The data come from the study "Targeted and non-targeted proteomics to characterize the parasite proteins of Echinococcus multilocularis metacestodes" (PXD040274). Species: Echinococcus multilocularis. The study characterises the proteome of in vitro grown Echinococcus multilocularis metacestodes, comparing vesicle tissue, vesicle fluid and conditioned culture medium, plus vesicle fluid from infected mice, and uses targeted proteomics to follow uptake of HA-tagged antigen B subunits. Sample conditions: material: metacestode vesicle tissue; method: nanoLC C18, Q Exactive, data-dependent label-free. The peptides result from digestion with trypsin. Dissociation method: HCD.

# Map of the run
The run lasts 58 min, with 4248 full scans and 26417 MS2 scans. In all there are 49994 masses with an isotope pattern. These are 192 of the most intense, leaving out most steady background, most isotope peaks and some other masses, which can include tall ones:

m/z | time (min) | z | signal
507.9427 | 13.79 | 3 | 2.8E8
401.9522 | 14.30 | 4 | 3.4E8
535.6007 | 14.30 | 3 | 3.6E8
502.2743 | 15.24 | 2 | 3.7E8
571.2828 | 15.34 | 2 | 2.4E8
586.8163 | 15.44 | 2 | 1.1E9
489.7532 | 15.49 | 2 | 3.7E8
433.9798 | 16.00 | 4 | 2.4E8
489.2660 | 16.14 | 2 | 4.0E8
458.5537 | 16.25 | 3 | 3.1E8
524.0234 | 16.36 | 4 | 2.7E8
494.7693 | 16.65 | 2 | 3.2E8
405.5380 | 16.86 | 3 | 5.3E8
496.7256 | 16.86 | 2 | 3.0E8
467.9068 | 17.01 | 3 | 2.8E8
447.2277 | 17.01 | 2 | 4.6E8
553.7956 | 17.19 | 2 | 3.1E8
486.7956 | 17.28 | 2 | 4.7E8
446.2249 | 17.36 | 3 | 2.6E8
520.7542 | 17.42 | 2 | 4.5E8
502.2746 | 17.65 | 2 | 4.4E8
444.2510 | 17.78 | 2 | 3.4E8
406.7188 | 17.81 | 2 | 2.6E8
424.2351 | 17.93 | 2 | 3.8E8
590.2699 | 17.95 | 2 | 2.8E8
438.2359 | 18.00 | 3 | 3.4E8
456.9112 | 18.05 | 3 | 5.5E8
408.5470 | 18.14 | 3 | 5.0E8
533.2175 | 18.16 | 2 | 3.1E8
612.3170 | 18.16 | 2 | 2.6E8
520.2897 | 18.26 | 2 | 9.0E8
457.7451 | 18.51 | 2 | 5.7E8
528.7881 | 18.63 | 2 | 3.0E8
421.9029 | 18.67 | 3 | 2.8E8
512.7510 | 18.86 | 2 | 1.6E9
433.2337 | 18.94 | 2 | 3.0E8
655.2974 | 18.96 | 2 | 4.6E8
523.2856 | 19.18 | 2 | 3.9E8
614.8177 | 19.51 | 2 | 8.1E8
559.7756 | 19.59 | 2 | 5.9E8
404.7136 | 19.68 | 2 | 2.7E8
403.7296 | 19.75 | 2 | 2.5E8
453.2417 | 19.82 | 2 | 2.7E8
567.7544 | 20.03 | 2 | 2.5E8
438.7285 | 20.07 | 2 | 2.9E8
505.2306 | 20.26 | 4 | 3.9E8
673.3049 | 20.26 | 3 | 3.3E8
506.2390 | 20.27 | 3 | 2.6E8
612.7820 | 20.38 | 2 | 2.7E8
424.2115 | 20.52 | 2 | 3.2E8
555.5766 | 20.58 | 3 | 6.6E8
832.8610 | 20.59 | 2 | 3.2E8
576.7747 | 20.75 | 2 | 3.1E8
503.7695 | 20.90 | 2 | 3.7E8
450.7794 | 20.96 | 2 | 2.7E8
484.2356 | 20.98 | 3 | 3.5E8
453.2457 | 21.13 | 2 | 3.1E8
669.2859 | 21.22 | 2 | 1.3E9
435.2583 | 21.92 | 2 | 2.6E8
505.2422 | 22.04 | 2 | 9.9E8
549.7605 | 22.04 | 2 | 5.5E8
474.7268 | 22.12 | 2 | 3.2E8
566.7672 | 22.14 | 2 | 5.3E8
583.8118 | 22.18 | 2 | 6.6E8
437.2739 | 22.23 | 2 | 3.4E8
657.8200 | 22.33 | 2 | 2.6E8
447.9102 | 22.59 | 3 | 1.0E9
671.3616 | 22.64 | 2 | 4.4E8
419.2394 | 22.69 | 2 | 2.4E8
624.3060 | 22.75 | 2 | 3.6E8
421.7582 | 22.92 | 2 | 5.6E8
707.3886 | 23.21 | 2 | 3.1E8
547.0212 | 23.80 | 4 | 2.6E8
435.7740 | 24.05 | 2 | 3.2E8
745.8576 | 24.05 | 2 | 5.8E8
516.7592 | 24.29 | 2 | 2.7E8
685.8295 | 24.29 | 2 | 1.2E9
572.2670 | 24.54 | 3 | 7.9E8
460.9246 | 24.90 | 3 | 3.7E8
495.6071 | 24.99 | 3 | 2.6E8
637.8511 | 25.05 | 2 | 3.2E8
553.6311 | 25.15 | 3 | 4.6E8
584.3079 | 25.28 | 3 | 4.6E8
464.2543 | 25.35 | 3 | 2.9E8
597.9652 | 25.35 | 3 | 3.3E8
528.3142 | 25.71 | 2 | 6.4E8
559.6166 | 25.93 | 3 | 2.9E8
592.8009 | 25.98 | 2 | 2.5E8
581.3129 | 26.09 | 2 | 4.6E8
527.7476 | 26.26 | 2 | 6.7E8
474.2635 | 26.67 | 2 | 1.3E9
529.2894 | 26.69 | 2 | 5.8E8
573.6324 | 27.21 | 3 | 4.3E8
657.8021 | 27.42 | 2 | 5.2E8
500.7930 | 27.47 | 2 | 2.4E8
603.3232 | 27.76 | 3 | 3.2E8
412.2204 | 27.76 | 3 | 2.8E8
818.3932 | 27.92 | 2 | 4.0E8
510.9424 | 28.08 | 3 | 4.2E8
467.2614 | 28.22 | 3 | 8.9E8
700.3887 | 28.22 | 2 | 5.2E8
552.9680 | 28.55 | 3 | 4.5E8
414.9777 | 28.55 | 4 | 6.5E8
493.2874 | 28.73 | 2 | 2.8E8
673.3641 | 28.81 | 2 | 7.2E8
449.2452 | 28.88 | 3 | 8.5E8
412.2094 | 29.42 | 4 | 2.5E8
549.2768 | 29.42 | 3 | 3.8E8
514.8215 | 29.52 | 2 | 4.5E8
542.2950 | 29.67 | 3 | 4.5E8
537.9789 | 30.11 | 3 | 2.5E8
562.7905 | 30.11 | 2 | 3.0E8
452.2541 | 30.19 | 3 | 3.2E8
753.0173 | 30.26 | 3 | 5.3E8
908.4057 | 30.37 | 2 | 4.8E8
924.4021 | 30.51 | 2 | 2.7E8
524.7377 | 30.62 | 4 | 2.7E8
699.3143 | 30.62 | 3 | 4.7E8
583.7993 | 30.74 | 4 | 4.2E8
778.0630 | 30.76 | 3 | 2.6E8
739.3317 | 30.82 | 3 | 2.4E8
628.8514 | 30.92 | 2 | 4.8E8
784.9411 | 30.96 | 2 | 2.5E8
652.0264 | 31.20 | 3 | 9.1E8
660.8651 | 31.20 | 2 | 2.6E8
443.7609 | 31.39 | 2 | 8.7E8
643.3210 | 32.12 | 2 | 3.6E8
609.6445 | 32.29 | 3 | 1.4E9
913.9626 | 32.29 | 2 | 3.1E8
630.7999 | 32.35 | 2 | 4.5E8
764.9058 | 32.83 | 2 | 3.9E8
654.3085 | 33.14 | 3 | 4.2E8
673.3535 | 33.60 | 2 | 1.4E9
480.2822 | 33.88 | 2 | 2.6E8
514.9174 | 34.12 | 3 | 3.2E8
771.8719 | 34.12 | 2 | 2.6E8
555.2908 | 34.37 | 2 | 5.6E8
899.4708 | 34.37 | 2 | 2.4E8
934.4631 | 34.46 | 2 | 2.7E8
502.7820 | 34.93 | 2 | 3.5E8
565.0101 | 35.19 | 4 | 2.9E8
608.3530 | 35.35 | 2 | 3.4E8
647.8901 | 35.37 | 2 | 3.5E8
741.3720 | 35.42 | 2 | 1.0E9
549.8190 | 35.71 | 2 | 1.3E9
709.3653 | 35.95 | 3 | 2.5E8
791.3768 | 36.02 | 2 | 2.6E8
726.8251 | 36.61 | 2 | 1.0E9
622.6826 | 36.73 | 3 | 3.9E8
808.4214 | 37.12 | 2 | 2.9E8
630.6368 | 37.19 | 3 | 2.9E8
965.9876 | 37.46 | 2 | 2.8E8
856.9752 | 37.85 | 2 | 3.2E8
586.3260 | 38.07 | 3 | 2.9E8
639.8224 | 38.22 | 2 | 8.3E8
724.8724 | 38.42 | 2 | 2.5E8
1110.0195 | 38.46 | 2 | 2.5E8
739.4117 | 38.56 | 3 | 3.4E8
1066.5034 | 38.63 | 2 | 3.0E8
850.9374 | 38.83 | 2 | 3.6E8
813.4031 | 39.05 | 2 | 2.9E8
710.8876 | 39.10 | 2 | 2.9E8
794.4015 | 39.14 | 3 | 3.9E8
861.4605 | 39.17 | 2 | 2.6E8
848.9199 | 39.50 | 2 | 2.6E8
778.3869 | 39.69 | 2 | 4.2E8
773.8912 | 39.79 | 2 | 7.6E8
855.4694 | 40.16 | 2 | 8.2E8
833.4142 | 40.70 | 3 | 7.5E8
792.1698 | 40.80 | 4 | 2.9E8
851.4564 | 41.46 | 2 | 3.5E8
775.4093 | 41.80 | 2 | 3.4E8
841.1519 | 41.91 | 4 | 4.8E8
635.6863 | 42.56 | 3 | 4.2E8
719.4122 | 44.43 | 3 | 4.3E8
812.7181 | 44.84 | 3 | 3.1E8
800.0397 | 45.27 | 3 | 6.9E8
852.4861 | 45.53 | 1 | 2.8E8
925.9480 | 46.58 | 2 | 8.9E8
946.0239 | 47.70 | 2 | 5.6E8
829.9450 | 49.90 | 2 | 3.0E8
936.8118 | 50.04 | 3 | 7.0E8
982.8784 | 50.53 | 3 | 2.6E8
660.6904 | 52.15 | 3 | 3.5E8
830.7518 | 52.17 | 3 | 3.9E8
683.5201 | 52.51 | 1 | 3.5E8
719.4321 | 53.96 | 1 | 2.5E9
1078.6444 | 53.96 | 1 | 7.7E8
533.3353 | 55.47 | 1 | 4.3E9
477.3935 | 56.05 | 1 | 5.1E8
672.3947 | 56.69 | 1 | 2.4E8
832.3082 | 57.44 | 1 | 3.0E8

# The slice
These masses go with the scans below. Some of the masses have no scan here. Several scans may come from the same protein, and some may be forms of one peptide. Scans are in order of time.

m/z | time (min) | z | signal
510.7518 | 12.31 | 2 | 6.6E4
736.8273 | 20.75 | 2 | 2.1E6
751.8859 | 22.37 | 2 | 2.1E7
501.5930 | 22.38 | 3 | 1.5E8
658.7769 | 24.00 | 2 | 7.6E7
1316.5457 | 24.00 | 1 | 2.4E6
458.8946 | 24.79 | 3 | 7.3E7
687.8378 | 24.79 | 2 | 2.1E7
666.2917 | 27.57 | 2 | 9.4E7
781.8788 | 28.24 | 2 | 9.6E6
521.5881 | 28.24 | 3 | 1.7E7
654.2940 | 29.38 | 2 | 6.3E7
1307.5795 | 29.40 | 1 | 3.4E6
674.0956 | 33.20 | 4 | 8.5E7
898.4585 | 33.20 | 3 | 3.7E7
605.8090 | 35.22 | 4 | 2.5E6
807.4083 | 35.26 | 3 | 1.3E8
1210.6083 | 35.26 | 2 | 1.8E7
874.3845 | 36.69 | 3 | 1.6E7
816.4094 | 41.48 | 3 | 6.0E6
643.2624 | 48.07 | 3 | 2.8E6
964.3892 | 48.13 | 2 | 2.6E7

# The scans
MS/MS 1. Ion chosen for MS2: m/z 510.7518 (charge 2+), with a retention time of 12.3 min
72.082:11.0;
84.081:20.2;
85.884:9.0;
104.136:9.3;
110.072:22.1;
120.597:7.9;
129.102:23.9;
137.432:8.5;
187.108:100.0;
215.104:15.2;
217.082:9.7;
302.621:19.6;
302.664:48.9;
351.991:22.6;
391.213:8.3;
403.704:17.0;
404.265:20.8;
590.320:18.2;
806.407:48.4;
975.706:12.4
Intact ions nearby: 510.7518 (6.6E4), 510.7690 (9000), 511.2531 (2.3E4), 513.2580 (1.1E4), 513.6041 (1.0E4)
Likeliest peptide: DVSEADKTR
Confidence: probable
Alternative assignments: none close
Protein: Calpain (EmuJ_000719700, A0A068YBR8)
Peaks accounted for: y3 404.27; y5 590.32; y7 806.41; y7^2+ 403.70; b2 215.10; a2 187.11; internal-SE 217.08; Imm-V 72.08; Imm-K-NH3 84.08

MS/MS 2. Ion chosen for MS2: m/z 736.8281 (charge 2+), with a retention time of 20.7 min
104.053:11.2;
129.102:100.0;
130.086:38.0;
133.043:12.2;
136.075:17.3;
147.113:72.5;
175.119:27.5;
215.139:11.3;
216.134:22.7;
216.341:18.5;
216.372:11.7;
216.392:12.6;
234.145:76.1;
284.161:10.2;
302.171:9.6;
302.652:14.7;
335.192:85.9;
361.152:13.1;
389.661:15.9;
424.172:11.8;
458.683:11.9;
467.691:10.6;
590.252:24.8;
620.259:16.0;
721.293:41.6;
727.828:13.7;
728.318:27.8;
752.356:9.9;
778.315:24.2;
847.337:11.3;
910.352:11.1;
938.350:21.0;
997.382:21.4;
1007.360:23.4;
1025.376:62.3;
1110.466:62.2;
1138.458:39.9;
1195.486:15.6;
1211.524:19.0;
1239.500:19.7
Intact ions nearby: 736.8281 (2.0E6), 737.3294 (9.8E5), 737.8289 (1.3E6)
Likeliest peptide: RC(+57.02)C(+57.02)LMGC(+57.02)SITSK
Confidence: secure
Alternative assignments: none close
Protein: Calpain (EmuJ_000719700, A0A068YBR8)
Peaks accounted for: y1 147.11; y2 234.15; y3 335.19; y7 752.36; b4 590.25; b5 721.29; b6 778.32; b6^2+ 389.66; b7 938.35; b8 1025.38; b9 1138.46; b10 1239.50; b10^2+ 620.26; y1-H2O 129.10; y1-NH3 130.09; y2-H2O 216.13; b8-H2O 1007.36; a7 910.35; a8 997.38; a9 1110.47; p-H2O^2+ 727.83; p-NH3^2+ 728.32; internal-IT 215.14; internal-SIT-H2O 284.16; internal-SIT 302.17; internal-C(+57.02)SI 361.15; Imm-M 104.05; Imm-C(cam) 133.04

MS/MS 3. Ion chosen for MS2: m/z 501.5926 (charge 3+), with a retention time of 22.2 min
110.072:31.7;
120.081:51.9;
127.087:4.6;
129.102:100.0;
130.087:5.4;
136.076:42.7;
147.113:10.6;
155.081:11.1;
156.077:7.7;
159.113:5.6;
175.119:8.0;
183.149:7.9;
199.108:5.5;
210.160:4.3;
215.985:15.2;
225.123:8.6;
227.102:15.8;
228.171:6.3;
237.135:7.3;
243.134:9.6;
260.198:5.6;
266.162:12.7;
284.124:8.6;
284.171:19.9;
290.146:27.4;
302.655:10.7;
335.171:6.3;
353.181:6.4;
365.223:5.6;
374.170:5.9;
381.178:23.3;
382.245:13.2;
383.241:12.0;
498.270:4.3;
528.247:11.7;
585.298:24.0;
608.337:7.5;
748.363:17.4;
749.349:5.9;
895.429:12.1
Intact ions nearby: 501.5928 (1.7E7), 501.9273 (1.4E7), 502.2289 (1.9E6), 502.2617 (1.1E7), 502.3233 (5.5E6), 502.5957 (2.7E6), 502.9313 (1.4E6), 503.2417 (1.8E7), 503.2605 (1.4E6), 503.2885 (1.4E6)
Likeliest peptide: KVPGPEFYSDVHK
Confidence: secure
Alternative assignments: none close
Protein: Calpain (EmuJ_000719700, A0A068YBR8)
Peaks accounted for: y1 147.11; y2 284.17; y3 383.24; y4 498.27; y5 585.30; y6 748.36; y7 895.43; b2 228.17; b4 382.25; b6 608.34; y1-H2O 129.10; y1-NH3 130.09; y2-H2O 266.16; b2-H2O 210.16; b4-NH3 365.22; internal-PG-CO 127.09; internal-PG 155.08; internal-PE-CO 199.11; internal-PE 227.10; internal-VH 237.14; internal-GPE 284.12; internal-PEF 374.17; internal-PGPE 381.18; internal-PGPEF 528.25; Imm-H 110.07; Imm-F 120.08; Imm-Y 136.08

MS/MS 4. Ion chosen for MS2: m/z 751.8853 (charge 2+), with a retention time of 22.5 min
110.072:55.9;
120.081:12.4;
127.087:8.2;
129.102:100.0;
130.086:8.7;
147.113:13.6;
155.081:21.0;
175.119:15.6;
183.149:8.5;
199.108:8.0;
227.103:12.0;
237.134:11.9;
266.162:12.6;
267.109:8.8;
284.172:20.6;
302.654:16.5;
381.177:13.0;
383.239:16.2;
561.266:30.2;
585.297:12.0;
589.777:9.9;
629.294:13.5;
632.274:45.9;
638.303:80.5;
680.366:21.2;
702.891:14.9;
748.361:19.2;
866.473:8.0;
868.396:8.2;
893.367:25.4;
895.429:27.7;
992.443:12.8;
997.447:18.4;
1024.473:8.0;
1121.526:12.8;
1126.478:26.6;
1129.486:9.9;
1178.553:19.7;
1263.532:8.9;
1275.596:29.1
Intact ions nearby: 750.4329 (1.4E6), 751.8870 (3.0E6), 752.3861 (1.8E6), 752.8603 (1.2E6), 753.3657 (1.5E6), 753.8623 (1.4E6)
The same neutral mass as scan 3, in a different charge state and at about the same time. Recurring here: scan 3's y1, y2, y3, y5, y6 and y7.
Likeliest peptide: KVPGPEFYSDVHK
Confidence: secure
Alternative assignments: none close
Protein: Calpain (EmuJ_000719700, A0A068YBR8)
Peaks accounted for: y1 147.11; y2 284.17; y3 383.24; y5 585.30; y6 748.36; y7 895.43; y8 1024.47; y9 1121.53; y9^2+ 561.27; y10 1178.55; y10^2+ 589.78; y11 1275.60; y11^2+ 638.30; y1-H2O 129.10; y1-NH3 130.09; y2-H2O 266.16; y11-H2O^2+ 629.29; internal-PG-CO 127.09; internal-PG 155.08; internal-PE-CO 199.11; internal-PE 227.10; internal-VH 237.13; internal-PGPE 381.18; Imm-H 110.07; Imm-F 120.08

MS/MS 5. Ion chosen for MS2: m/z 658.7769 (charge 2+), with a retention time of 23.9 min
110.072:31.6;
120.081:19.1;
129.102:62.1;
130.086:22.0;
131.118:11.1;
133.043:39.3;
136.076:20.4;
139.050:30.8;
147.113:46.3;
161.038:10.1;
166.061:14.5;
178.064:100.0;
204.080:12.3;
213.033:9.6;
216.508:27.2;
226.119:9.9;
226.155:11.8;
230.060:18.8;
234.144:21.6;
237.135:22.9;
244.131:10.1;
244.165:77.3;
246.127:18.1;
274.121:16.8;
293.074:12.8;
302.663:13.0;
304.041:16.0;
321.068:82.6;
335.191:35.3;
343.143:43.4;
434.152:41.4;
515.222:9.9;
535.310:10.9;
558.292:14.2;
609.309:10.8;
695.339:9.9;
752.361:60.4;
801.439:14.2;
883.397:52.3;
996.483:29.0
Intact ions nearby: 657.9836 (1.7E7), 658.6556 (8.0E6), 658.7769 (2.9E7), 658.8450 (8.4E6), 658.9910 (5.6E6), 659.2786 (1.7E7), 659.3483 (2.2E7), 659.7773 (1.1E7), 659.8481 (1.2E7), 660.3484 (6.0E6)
Against scan 2, this peptide measures about 156.10 Da lighter. Recurring here: scan 2's y1, y2, y3 and y7. Shifted by that mass: that scan's b4 to 434.15 (b3 here).
Likeliest peptide: C(+57.02)C(+57.02)LMGC(+57.02)SITSK
Confidence: secure
Alternative assignments: none close
Protein: Calpain (EmuJ_000719700, A0A068YBR8)
Peaks accounted for: y1 147.11; y2 234.14; y3 335.19; y5 535.31; y6 695.34; y7 752.36; y8 883.40; y9 996.48; b2 321.07; b3 434.15; y1-H2O 129.10; y1-NH3 130.09; a1 133.04; a2 293.07; internal-C(+57.02)L-CO 246.13; internal-C(+57.02)L 274.12

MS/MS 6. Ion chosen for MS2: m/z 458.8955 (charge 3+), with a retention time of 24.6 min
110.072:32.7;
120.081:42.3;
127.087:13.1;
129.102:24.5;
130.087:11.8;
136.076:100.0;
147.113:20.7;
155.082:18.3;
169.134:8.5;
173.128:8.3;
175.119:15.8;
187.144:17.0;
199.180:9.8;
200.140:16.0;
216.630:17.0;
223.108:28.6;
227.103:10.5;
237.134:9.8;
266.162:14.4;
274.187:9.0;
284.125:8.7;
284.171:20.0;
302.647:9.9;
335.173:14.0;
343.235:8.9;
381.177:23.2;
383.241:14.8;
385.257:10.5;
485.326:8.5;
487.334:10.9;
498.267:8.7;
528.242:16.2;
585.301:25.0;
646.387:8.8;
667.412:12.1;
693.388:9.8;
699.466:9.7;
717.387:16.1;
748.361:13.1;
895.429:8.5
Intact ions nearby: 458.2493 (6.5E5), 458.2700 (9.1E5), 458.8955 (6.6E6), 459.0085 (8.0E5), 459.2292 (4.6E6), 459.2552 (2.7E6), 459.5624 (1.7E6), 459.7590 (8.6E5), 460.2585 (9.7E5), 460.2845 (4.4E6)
Relative to scan 3, the neutral mass is about 128.09 Da lighter. The peaks in common include that scan's y1, y2, y3, y4, y5, y6 and y7.
Likeliest peptide: VPGPEFYSDVHK
Confidence: secure
Alternative assignments: none close
Protein: Calpain (EmuJ_000719700, A0A068YBR8)
Peaks accounted for: y1 147.11; y2 284.17; y3 383.24; y4 498.27; y5 585.30; y6 748.36; y7 895.43; y1-H2O 129.10; y1-NH3 130.09; y2-H2O 266.16; a2 169.13; internal-PG-CO 127.09; internal-PG 155.08; internal-PE 227.10; internal-VH 237.13; internal-GPE 284.13; internal-PGPE 381.18; internal-PGPEF 528.24; Imm-H 110.07; Imm-F 120.08; Imm-Y 136.08

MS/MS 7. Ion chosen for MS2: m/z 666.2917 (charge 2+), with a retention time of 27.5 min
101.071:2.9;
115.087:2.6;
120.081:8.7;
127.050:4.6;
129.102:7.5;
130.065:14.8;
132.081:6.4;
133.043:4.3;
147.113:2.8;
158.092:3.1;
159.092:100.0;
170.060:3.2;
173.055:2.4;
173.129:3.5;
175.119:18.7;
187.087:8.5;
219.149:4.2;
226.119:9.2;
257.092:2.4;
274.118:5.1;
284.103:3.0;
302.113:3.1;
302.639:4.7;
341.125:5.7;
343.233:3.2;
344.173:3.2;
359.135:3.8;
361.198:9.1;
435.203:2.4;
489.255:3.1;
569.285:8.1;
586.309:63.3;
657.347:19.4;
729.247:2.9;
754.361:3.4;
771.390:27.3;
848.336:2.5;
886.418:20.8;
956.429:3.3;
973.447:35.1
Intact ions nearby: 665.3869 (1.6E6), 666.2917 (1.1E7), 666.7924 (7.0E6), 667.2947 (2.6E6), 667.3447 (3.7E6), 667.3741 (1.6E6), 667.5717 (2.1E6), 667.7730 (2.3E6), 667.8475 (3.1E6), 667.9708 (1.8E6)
Likeliest peptide: GDWSDNAPQWR
Confidence: secure
Alternative assignments: none close
Protein: Calpain (EmuJ_000719700, A0A068YBR8)
Peaks accounted for: y1 175.12; y2 361.20; y3 489.26; y4 586.31; y5 657.35; y6 771.39; y7 886.42; y8 973.45; b2 173.06; b3 359.14; y1-NH3 158.09; y2-NH3 344.17; y4-NH3 569.29; y6-NH3 754.36; y7-NH3^2+ 435.20; y8-NH3 956.43; b3-H2O 341.13; b7-NH3 729.25; internal-PQ 226.12; internal-WS 274.12; internal-DW 302.11; Imm-Q 101.07; Imm-W 159.09

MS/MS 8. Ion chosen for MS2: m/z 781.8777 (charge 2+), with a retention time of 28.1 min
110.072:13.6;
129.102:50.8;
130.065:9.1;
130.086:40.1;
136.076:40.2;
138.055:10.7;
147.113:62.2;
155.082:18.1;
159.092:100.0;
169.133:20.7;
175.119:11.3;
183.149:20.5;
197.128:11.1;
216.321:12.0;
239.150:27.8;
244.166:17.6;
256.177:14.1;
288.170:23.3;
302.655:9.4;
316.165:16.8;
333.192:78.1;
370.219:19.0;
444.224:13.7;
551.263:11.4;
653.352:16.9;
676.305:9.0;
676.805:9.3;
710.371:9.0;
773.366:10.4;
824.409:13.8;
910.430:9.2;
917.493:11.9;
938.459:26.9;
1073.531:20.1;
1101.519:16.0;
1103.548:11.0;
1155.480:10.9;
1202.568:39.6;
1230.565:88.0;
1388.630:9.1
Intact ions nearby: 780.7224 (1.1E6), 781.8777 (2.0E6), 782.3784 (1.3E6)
Likeliest peptide: VRNPWGNNYEWK
Confidence: secure
Alternative assignments: none close
Protein: Calpain (EmuJ_000719700, A0A068YBR8)
Peaks accounted for: y1 147.11; y2 333.19; b2 256.18; b3 370.22; b5 653.35; b6 710.37; b7 824.41; b8 938.46; b9 1101.52; b9^2+ 551.26; b10 1230.57; y1-H2O 129.10; y1-NH3 130.09; y2-NH3 316.17; y3-H2O 444.22; b2-NH3 239.15; a9 1073.53; a10 1202.57; p-NH3^2+ 773.37; Imm-Y 136.08; Imm-W 159.09

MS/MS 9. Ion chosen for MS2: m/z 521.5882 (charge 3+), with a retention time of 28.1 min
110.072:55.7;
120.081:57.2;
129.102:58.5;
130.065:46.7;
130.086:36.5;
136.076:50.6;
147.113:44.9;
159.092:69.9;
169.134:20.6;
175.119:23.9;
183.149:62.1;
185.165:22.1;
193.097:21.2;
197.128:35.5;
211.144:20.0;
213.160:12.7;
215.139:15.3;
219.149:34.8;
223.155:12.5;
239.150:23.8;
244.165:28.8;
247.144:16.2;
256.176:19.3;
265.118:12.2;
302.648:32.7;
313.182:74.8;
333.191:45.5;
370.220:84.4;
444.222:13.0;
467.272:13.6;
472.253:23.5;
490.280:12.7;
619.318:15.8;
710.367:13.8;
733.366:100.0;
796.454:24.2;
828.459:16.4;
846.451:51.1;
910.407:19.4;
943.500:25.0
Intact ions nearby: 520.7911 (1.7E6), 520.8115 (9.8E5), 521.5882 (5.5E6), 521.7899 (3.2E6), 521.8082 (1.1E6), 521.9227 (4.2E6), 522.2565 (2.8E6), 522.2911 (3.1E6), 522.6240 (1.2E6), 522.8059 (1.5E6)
The same neutral mass as scan 8, in a different charge state and at about the same time. Recurring here: scan 8's b2, b3, b6, y1 and y2.
Likeliest peptide: VRNPWGNNYEWK
Confidence: secure
Alternative assignments: none close
Protein: Calpain (EmuJ_000719700, A0A068YBR8)
Peaks accounted for: y1 147.11; y2 333.19; y7 910.41; b2 256.18; b3 370.22; b4 467.27; b6 710.37; y1-H2O 129.10; y1-NH3 130.09; y3-H2O 444.22; b2-NH3 239.15; b2-NH3^2+ 120.08; Imm-Y 136.08; Imm-W 159.09

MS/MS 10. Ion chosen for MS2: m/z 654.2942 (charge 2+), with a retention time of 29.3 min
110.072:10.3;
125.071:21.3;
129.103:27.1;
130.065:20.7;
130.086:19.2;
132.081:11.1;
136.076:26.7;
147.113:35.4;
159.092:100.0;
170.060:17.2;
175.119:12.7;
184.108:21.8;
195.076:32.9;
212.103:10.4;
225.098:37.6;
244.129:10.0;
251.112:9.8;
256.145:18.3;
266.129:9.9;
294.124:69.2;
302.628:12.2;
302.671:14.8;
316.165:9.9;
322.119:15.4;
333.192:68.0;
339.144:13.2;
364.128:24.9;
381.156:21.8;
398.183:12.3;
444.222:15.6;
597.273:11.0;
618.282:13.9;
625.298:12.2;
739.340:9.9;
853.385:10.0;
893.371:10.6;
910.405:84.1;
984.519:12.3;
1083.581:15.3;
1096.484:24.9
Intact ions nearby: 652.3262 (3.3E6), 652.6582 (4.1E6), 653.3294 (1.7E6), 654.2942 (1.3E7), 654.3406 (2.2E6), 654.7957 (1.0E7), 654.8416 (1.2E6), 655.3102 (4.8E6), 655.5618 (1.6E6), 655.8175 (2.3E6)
Compared with scan 8, the neutral mass is about 255.17 Da lighter. The peaks in common include that scan's y1 and y2. Moved by the same mass: scan 8's b5 to 398.18 (b3 here).
Likeliest peptide: NPWGNNYEWK
Confidence: secure
Alternative assignments: none close
Protein: Calpain (EmuJ_000719700, A0A068YBR8)
Peaks accounted for: y1 147.11; y2 333.19; y4 625.30; y5 739.34; y6 853.39; y7 910.41; y8 1096.48; y9^2+ 597.27; b2 212.10; b3 398.18; y1-H2O 129.10; y1-NH3 130.09; y2-NH3 316.17; y3-H2O 444.22; y7-NH3 893.37; b2-NH3 195.08; b3-NH3 381.16; a2 184.11; Imm-Y 136.08; Imm-W 159.09

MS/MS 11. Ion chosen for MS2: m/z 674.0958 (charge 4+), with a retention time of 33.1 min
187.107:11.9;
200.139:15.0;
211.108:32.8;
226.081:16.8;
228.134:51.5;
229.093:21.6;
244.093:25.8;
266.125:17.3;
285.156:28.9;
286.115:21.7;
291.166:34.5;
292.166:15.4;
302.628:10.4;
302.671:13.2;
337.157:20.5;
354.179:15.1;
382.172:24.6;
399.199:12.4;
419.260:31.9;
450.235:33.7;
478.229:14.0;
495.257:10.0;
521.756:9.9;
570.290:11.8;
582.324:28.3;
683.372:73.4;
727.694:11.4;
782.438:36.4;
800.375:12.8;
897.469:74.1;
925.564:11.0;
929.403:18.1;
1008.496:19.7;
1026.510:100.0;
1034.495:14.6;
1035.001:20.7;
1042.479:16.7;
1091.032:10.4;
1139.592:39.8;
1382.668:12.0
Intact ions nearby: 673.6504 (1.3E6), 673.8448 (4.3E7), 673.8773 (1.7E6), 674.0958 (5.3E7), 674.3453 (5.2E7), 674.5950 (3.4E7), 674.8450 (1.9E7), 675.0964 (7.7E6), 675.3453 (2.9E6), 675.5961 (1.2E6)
Likeliest peptide: LNNGLIAGHAYSVNELEDVTYKGSK as its M+1 isotope
Confidence: secure
Alternative assignments: none close
Protein: Calpain (EmuJ_000719700, A0A068YBR8)
Peaks accounted for: y3 291.17; y4 419.26; y5 582.32; y6 683.37; y7 782.44; y8 897.47; y9 1026.51; y10 1139.59; y10^2+ 570.29; y12 1382.67; y19^2+ 1034.50; y20^2+ 1091.03; y20^3+ 727.69; b2 228.13; b4 399.20; y9-H2O 1008.50; b2-NH3 211.11; b4-NH3 382.17; b5-NH3 495.26; a2 200.14; internal-SV 187.11; internal-NE-H2O 226.08; internal-NN 229.09; internal-NE 244.09; internal-AGH 266.13; internal-NGL 285.16; internal-NNG 286.12; internal-YK 292.17; internal-TYKG 450.24; y19^2+ M+1 1035.00

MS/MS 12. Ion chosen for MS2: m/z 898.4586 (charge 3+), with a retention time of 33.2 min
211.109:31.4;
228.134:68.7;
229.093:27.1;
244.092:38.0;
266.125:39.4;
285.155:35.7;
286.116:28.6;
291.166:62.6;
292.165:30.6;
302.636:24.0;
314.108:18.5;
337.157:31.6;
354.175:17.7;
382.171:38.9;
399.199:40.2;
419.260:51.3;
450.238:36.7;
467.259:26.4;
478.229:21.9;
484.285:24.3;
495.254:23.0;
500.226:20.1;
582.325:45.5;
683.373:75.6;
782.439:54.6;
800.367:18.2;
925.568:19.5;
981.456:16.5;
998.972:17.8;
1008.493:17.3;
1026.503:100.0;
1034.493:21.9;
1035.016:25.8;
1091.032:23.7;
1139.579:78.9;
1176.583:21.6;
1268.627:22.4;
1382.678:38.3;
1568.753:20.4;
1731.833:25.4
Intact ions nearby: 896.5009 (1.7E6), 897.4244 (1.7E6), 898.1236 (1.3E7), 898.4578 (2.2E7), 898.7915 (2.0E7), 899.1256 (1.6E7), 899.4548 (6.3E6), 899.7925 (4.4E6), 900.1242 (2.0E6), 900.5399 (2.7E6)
Likeliest peptide: LNNGLIAGHAYSVNELEDVTYKGSK as its M+1 isotope
Confidence: secure
Alternative assignments: none close
Protein: Calpain (EmuJ_000719700, A0A068YBR8)
Peaks accounted for: y3 291.17; y4 419.26; y5 582.33; y6 683.37; y7 782.44; y9 1026.50; y10 1139.58; y11 1268.63; y12 1382.68; y14 1568.75; y15 1731.83; y18^2+ 998.97; y19^2+ 1034.49; y20^2+ 1091.03; b2 228.13; b4 399.20; y9-H2O 1008.49; b2-NH3 211.11; b4-NH3 382.17; b5-NH3 495.25; internal-NN 229.09; internal-NE 244.09; internal-AGH 266.13; internal-NGL 285.16; internal-NNG 286.12; internal-YK 292.17

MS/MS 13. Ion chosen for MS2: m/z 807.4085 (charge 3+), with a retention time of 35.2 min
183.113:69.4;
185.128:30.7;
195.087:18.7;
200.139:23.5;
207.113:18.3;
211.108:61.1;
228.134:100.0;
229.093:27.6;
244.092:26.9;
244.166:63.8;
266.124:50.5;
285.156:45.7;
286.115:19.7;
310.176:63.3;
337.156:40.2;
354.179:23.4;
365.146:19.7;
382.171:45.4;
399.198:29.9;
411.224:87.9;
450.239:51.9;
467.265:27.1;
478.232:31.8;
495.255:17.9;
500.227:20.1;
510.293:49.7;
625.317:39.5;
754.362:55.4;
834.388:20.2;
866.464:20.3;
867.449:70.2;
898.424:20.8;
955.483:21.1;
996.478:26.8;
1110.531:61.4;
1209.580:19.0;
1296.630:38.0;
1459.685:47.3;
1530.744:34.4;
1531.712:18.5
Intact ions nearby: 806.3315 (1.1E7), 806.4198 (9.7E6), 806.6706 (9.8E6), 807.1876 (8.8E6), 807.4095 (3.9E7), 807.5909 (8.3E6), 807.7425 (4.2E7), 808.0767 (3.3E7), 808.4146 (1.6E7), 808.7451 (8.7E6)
Likeliest peptide: LNNGLIAGHAYSVNELEDVTYK
Confidence: secure
Alternative assignments: none close
Protein: Calpain (EmuJ_000719700, A0A068YBR8)
Peaks accounted for: y2 310.18; y3 411.22; y4 510.29; y5 625.32; y6 754.36; y7 867.45; y8 996.48; y9 1110.53; y10 1209.58; y11 1296.63; y12 1459.69; y13 1530.74; y14^2+ 834.39; y16^2+ 898.42; b2 228.13; b4 399.20; b2-NH3 211.11; b4-NH3 382.17; b5-NH3 495.26; a2 200.14; internal-IA 185.13; internal-GH 195.09; internal-NN 229.09; internal-NE 244.09; internal-AGH 266.12; internal-NGL 285.16; internal-NNG 286.12

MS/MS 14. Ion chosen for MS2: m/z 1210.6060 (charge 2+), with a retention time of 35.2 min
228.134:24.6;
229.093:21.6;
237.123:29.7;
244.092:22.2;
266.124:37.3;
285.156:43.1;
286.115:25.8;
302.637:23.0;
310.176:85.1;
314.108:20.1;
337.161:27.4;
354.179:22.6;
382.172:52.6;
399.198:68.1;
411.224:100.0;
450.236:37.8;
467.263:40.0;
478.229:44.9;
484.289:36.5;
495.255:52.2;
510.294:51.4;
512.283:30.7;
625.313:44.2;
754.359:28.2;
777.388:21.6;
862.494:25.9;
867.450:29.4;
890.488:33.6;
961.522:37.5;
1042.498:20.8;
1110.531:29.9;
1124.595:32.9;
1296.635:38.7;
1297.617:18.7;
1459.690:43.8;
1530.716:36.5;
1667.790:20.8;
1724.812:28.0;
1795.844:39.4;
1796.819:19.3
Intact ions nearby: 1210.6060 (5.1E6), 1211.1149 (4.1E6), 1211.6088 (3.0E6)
The same neutral mass as scan 13, at another charge and at about the same time. Shared peaks include that scan's y4, y5, y6, y7, y9, y11, y12 and y13.
Likeliest peptide: LNNGLIAGHAYSVNELEDVTYK
Confidence: secure
Alternative assignments: none close
Protein: Calpain (EmuJ_000719700, A0A068YBR8)
Peaks accounted for: y2 310.18; y3 411.22; y4 510.29; y5 625.31; y6 754.36; y7 867.45; y9 1110.53; y11 1296.64; y12 1459.69; y13 1530.72; y14 1667.79; y15 1724.81; y16 1795.84; b2 228.13; b4 399.20; b5 512.28; b9 890.49; b10 961.52; b11 1124.60; b15^2+ 777.39; b4-NH3 382.17; b5-NH3 495.26; a5 484.29; a9 862.49; internal-NN 229.09; internal-NE 244.09; internal-AGH 266.12; internal-NGL 285.16; internal-NNG 286.12; internal-AGHA 337.16

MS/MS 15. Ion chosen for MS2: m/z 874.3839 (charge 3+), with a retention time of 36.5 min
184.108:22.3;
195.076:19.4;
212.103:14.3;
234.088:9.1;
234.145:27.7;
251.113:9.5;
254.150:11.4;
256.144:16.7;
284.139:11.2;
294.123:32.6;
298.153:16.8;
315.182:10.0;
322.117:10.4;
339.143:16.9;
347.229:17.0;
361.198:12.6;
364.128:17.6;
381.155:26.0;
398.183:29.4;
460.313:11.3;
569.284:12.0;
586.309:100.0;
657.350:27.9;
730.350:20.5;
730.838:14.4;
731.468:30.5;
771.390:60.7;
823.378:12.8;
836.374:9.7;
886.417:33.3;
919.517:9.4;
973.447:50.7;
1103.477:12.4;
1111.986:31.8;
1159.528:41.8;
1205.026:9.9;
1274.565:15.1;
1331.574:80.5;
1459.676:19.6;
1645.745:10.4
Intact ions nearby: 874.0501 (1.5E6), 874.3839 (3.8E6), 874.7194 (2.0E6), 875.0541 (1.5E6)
Likeliest peptide: NPWGNNYEWKGDWSDNAPQWR as its M+1 isotope
Confidence: secure
Alternative assignments: none close
Protein: Calpain (EmuJ_000719700, A0A068YBR8)
Peaks accounted for: y2 361.20; y4 586.31; y5 657.35; y6 771.39; y7 886.42; y8 973.45; y9 1159.53; y10 1274.57; y11 1331.57; y12 1459.68; y13 1645.75; y13^2+ 823.38; y18^2+ 1111.99; y19^2+ 1205.03; b2 212.10; b3 398.18; y4-NH3 569.28; y18-NH3^2+ 1103.48; b2-NH3 195.08; b3-NH3 381.16; a2 184.11; internal-PW-CO 256.14; internal-PW 284.14; internal-WK 315.18

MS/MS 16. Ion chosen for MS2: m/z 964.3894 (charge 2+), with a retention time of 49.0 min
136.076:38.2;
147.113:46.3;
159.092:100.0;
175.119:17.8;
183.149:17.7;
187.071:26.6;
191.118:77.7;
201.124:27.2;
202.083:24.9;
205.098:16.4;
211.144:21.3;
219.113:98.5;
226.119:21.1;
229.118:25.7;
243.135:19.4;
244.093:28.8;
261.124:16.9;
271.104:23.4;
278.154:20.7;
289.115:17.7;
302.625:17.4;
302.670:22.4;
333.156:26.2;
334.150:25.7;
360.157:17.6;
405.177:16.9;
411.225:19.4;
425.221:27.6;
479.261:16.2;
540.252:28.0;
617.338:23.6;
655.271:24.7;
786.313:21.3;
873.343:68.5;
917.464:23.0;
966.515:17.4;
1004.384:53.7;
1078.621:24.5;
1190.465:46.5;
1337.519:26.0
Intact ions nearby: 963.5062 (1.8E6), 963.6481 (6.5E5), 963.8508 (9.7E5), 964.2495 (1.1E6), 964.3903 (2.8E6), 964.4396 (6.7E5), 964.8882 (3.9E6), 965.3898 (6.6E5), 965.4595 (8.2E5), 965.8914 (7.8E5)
Likeliest peptide: FAADGEFWMSMDDFMK
Confidence: secure
Alternative assignments: none close
Protein: Calpain (EmuJ_000719700, A0A068YBR8)
Peaks accounted for: y1 147.11; y2 278.15; y3 425.22; y4 540.25; y5 655.27; y6 786.31; y7 873.34; y8 1004.38; y9 1190.47; y10 1337.52; b2 219.11; b4 405.18; y2-NH3 261.12; a2 191.12; internal-AD 187.07; internal-ADG 244.09; Imm-W 159.09

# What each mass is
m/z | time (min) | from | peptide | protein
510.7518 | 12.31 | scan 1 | DVSEADKTR | Calpain (A0A068YBR8)
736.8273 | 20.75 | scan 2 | RC(+57.02)C(+57.02)LMGC(+57.02)SITSK | Calpain (A0A068YBR8)
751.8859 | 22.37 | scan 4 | KVPGPEFYSDVHK | Calpain (A0A068YBR8)
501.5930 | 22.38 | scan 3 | KVPGPEFYSDVHK | Calpain (A0A068YBR8)
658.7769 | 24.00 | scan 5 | C(+57.02)C(+57.02)LMGC(+57.02)SITSK | Calpain (A0A068YBR8)
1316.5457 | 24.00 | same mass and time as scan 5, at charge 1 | C(+57.02)C(+57.02)LMGC(+57.02)SITSK | Calpain (A0A068YBR8)
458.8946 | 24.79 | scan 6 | VPGPEFYSDVHK | Calpain (A0A068YBR8)
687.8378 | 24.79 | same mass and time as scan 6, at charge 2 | VPGPEFYSDVHK | Calpain (A0A068YBR8)
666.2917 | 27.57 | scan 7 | GDWSDNAPQWR | Calpain (A0A068YBR8)
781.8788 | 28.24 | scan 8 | VRNPWGNNYEWK | Calpain (A0A068YBR8)
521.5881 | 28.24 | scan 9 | VRNPWGNNYEWK | Calpain (A0A068YBR8)
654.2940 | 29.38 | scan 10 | NPWGNNYEWK | Calpain (A0A068YBR8)
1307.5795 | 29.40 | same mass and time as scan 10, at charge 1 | NPWGNNYEWK | Calpain (A0A068YBR8)
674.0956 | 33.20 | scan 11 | LNNGLIAGHAYSVNELEDVTYKGSK as its M+1 isotope | Calpain (A0A068YBR8)
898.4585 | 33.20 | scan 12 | LNNGLIAGHAYSVNELEDVTYKGSK as its M+1 isotope | Calpain (A0A068YBR8)
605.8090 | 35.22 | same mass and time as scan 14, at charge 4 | LNNGLIAGHAYSVNELEDVTYK | Calpain (A0A068YBR8)
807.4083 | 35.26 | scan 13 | LNNGLIAGHAYSVNELEDVTYK | Calpain (A0A068YBR8)
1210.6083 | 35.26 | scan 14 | LNNGLIAGHAYSVNELEDVTYK | Calpain (A0A068YBR8)
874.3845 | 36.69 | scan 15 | NPWGNNYEWKGDWSDNAPQWR as its M+1 isotope | Calpain (A0A068YBR8)
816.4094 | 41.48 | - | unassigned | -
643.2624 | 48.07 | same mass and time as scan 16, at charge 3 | FAADGEFWMSMDDFMK | Calpain (A0A068YBR8)
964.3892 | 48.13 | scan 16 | FAADGEFWMSMDDFMK | Calpain (A0A068YBR8)

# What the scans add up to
- Scans 1, 2, 3, 4, 5, 6, 7, 8, 9, 10, 11, 12, 13, 14, 15 and 16: 12 peptides of Calpain (EmuJ_000719700, A0A068YBR8). These scans cover residues 267-279, 283-294, 300-324, 330-361 and 366-381 of its 754 residues.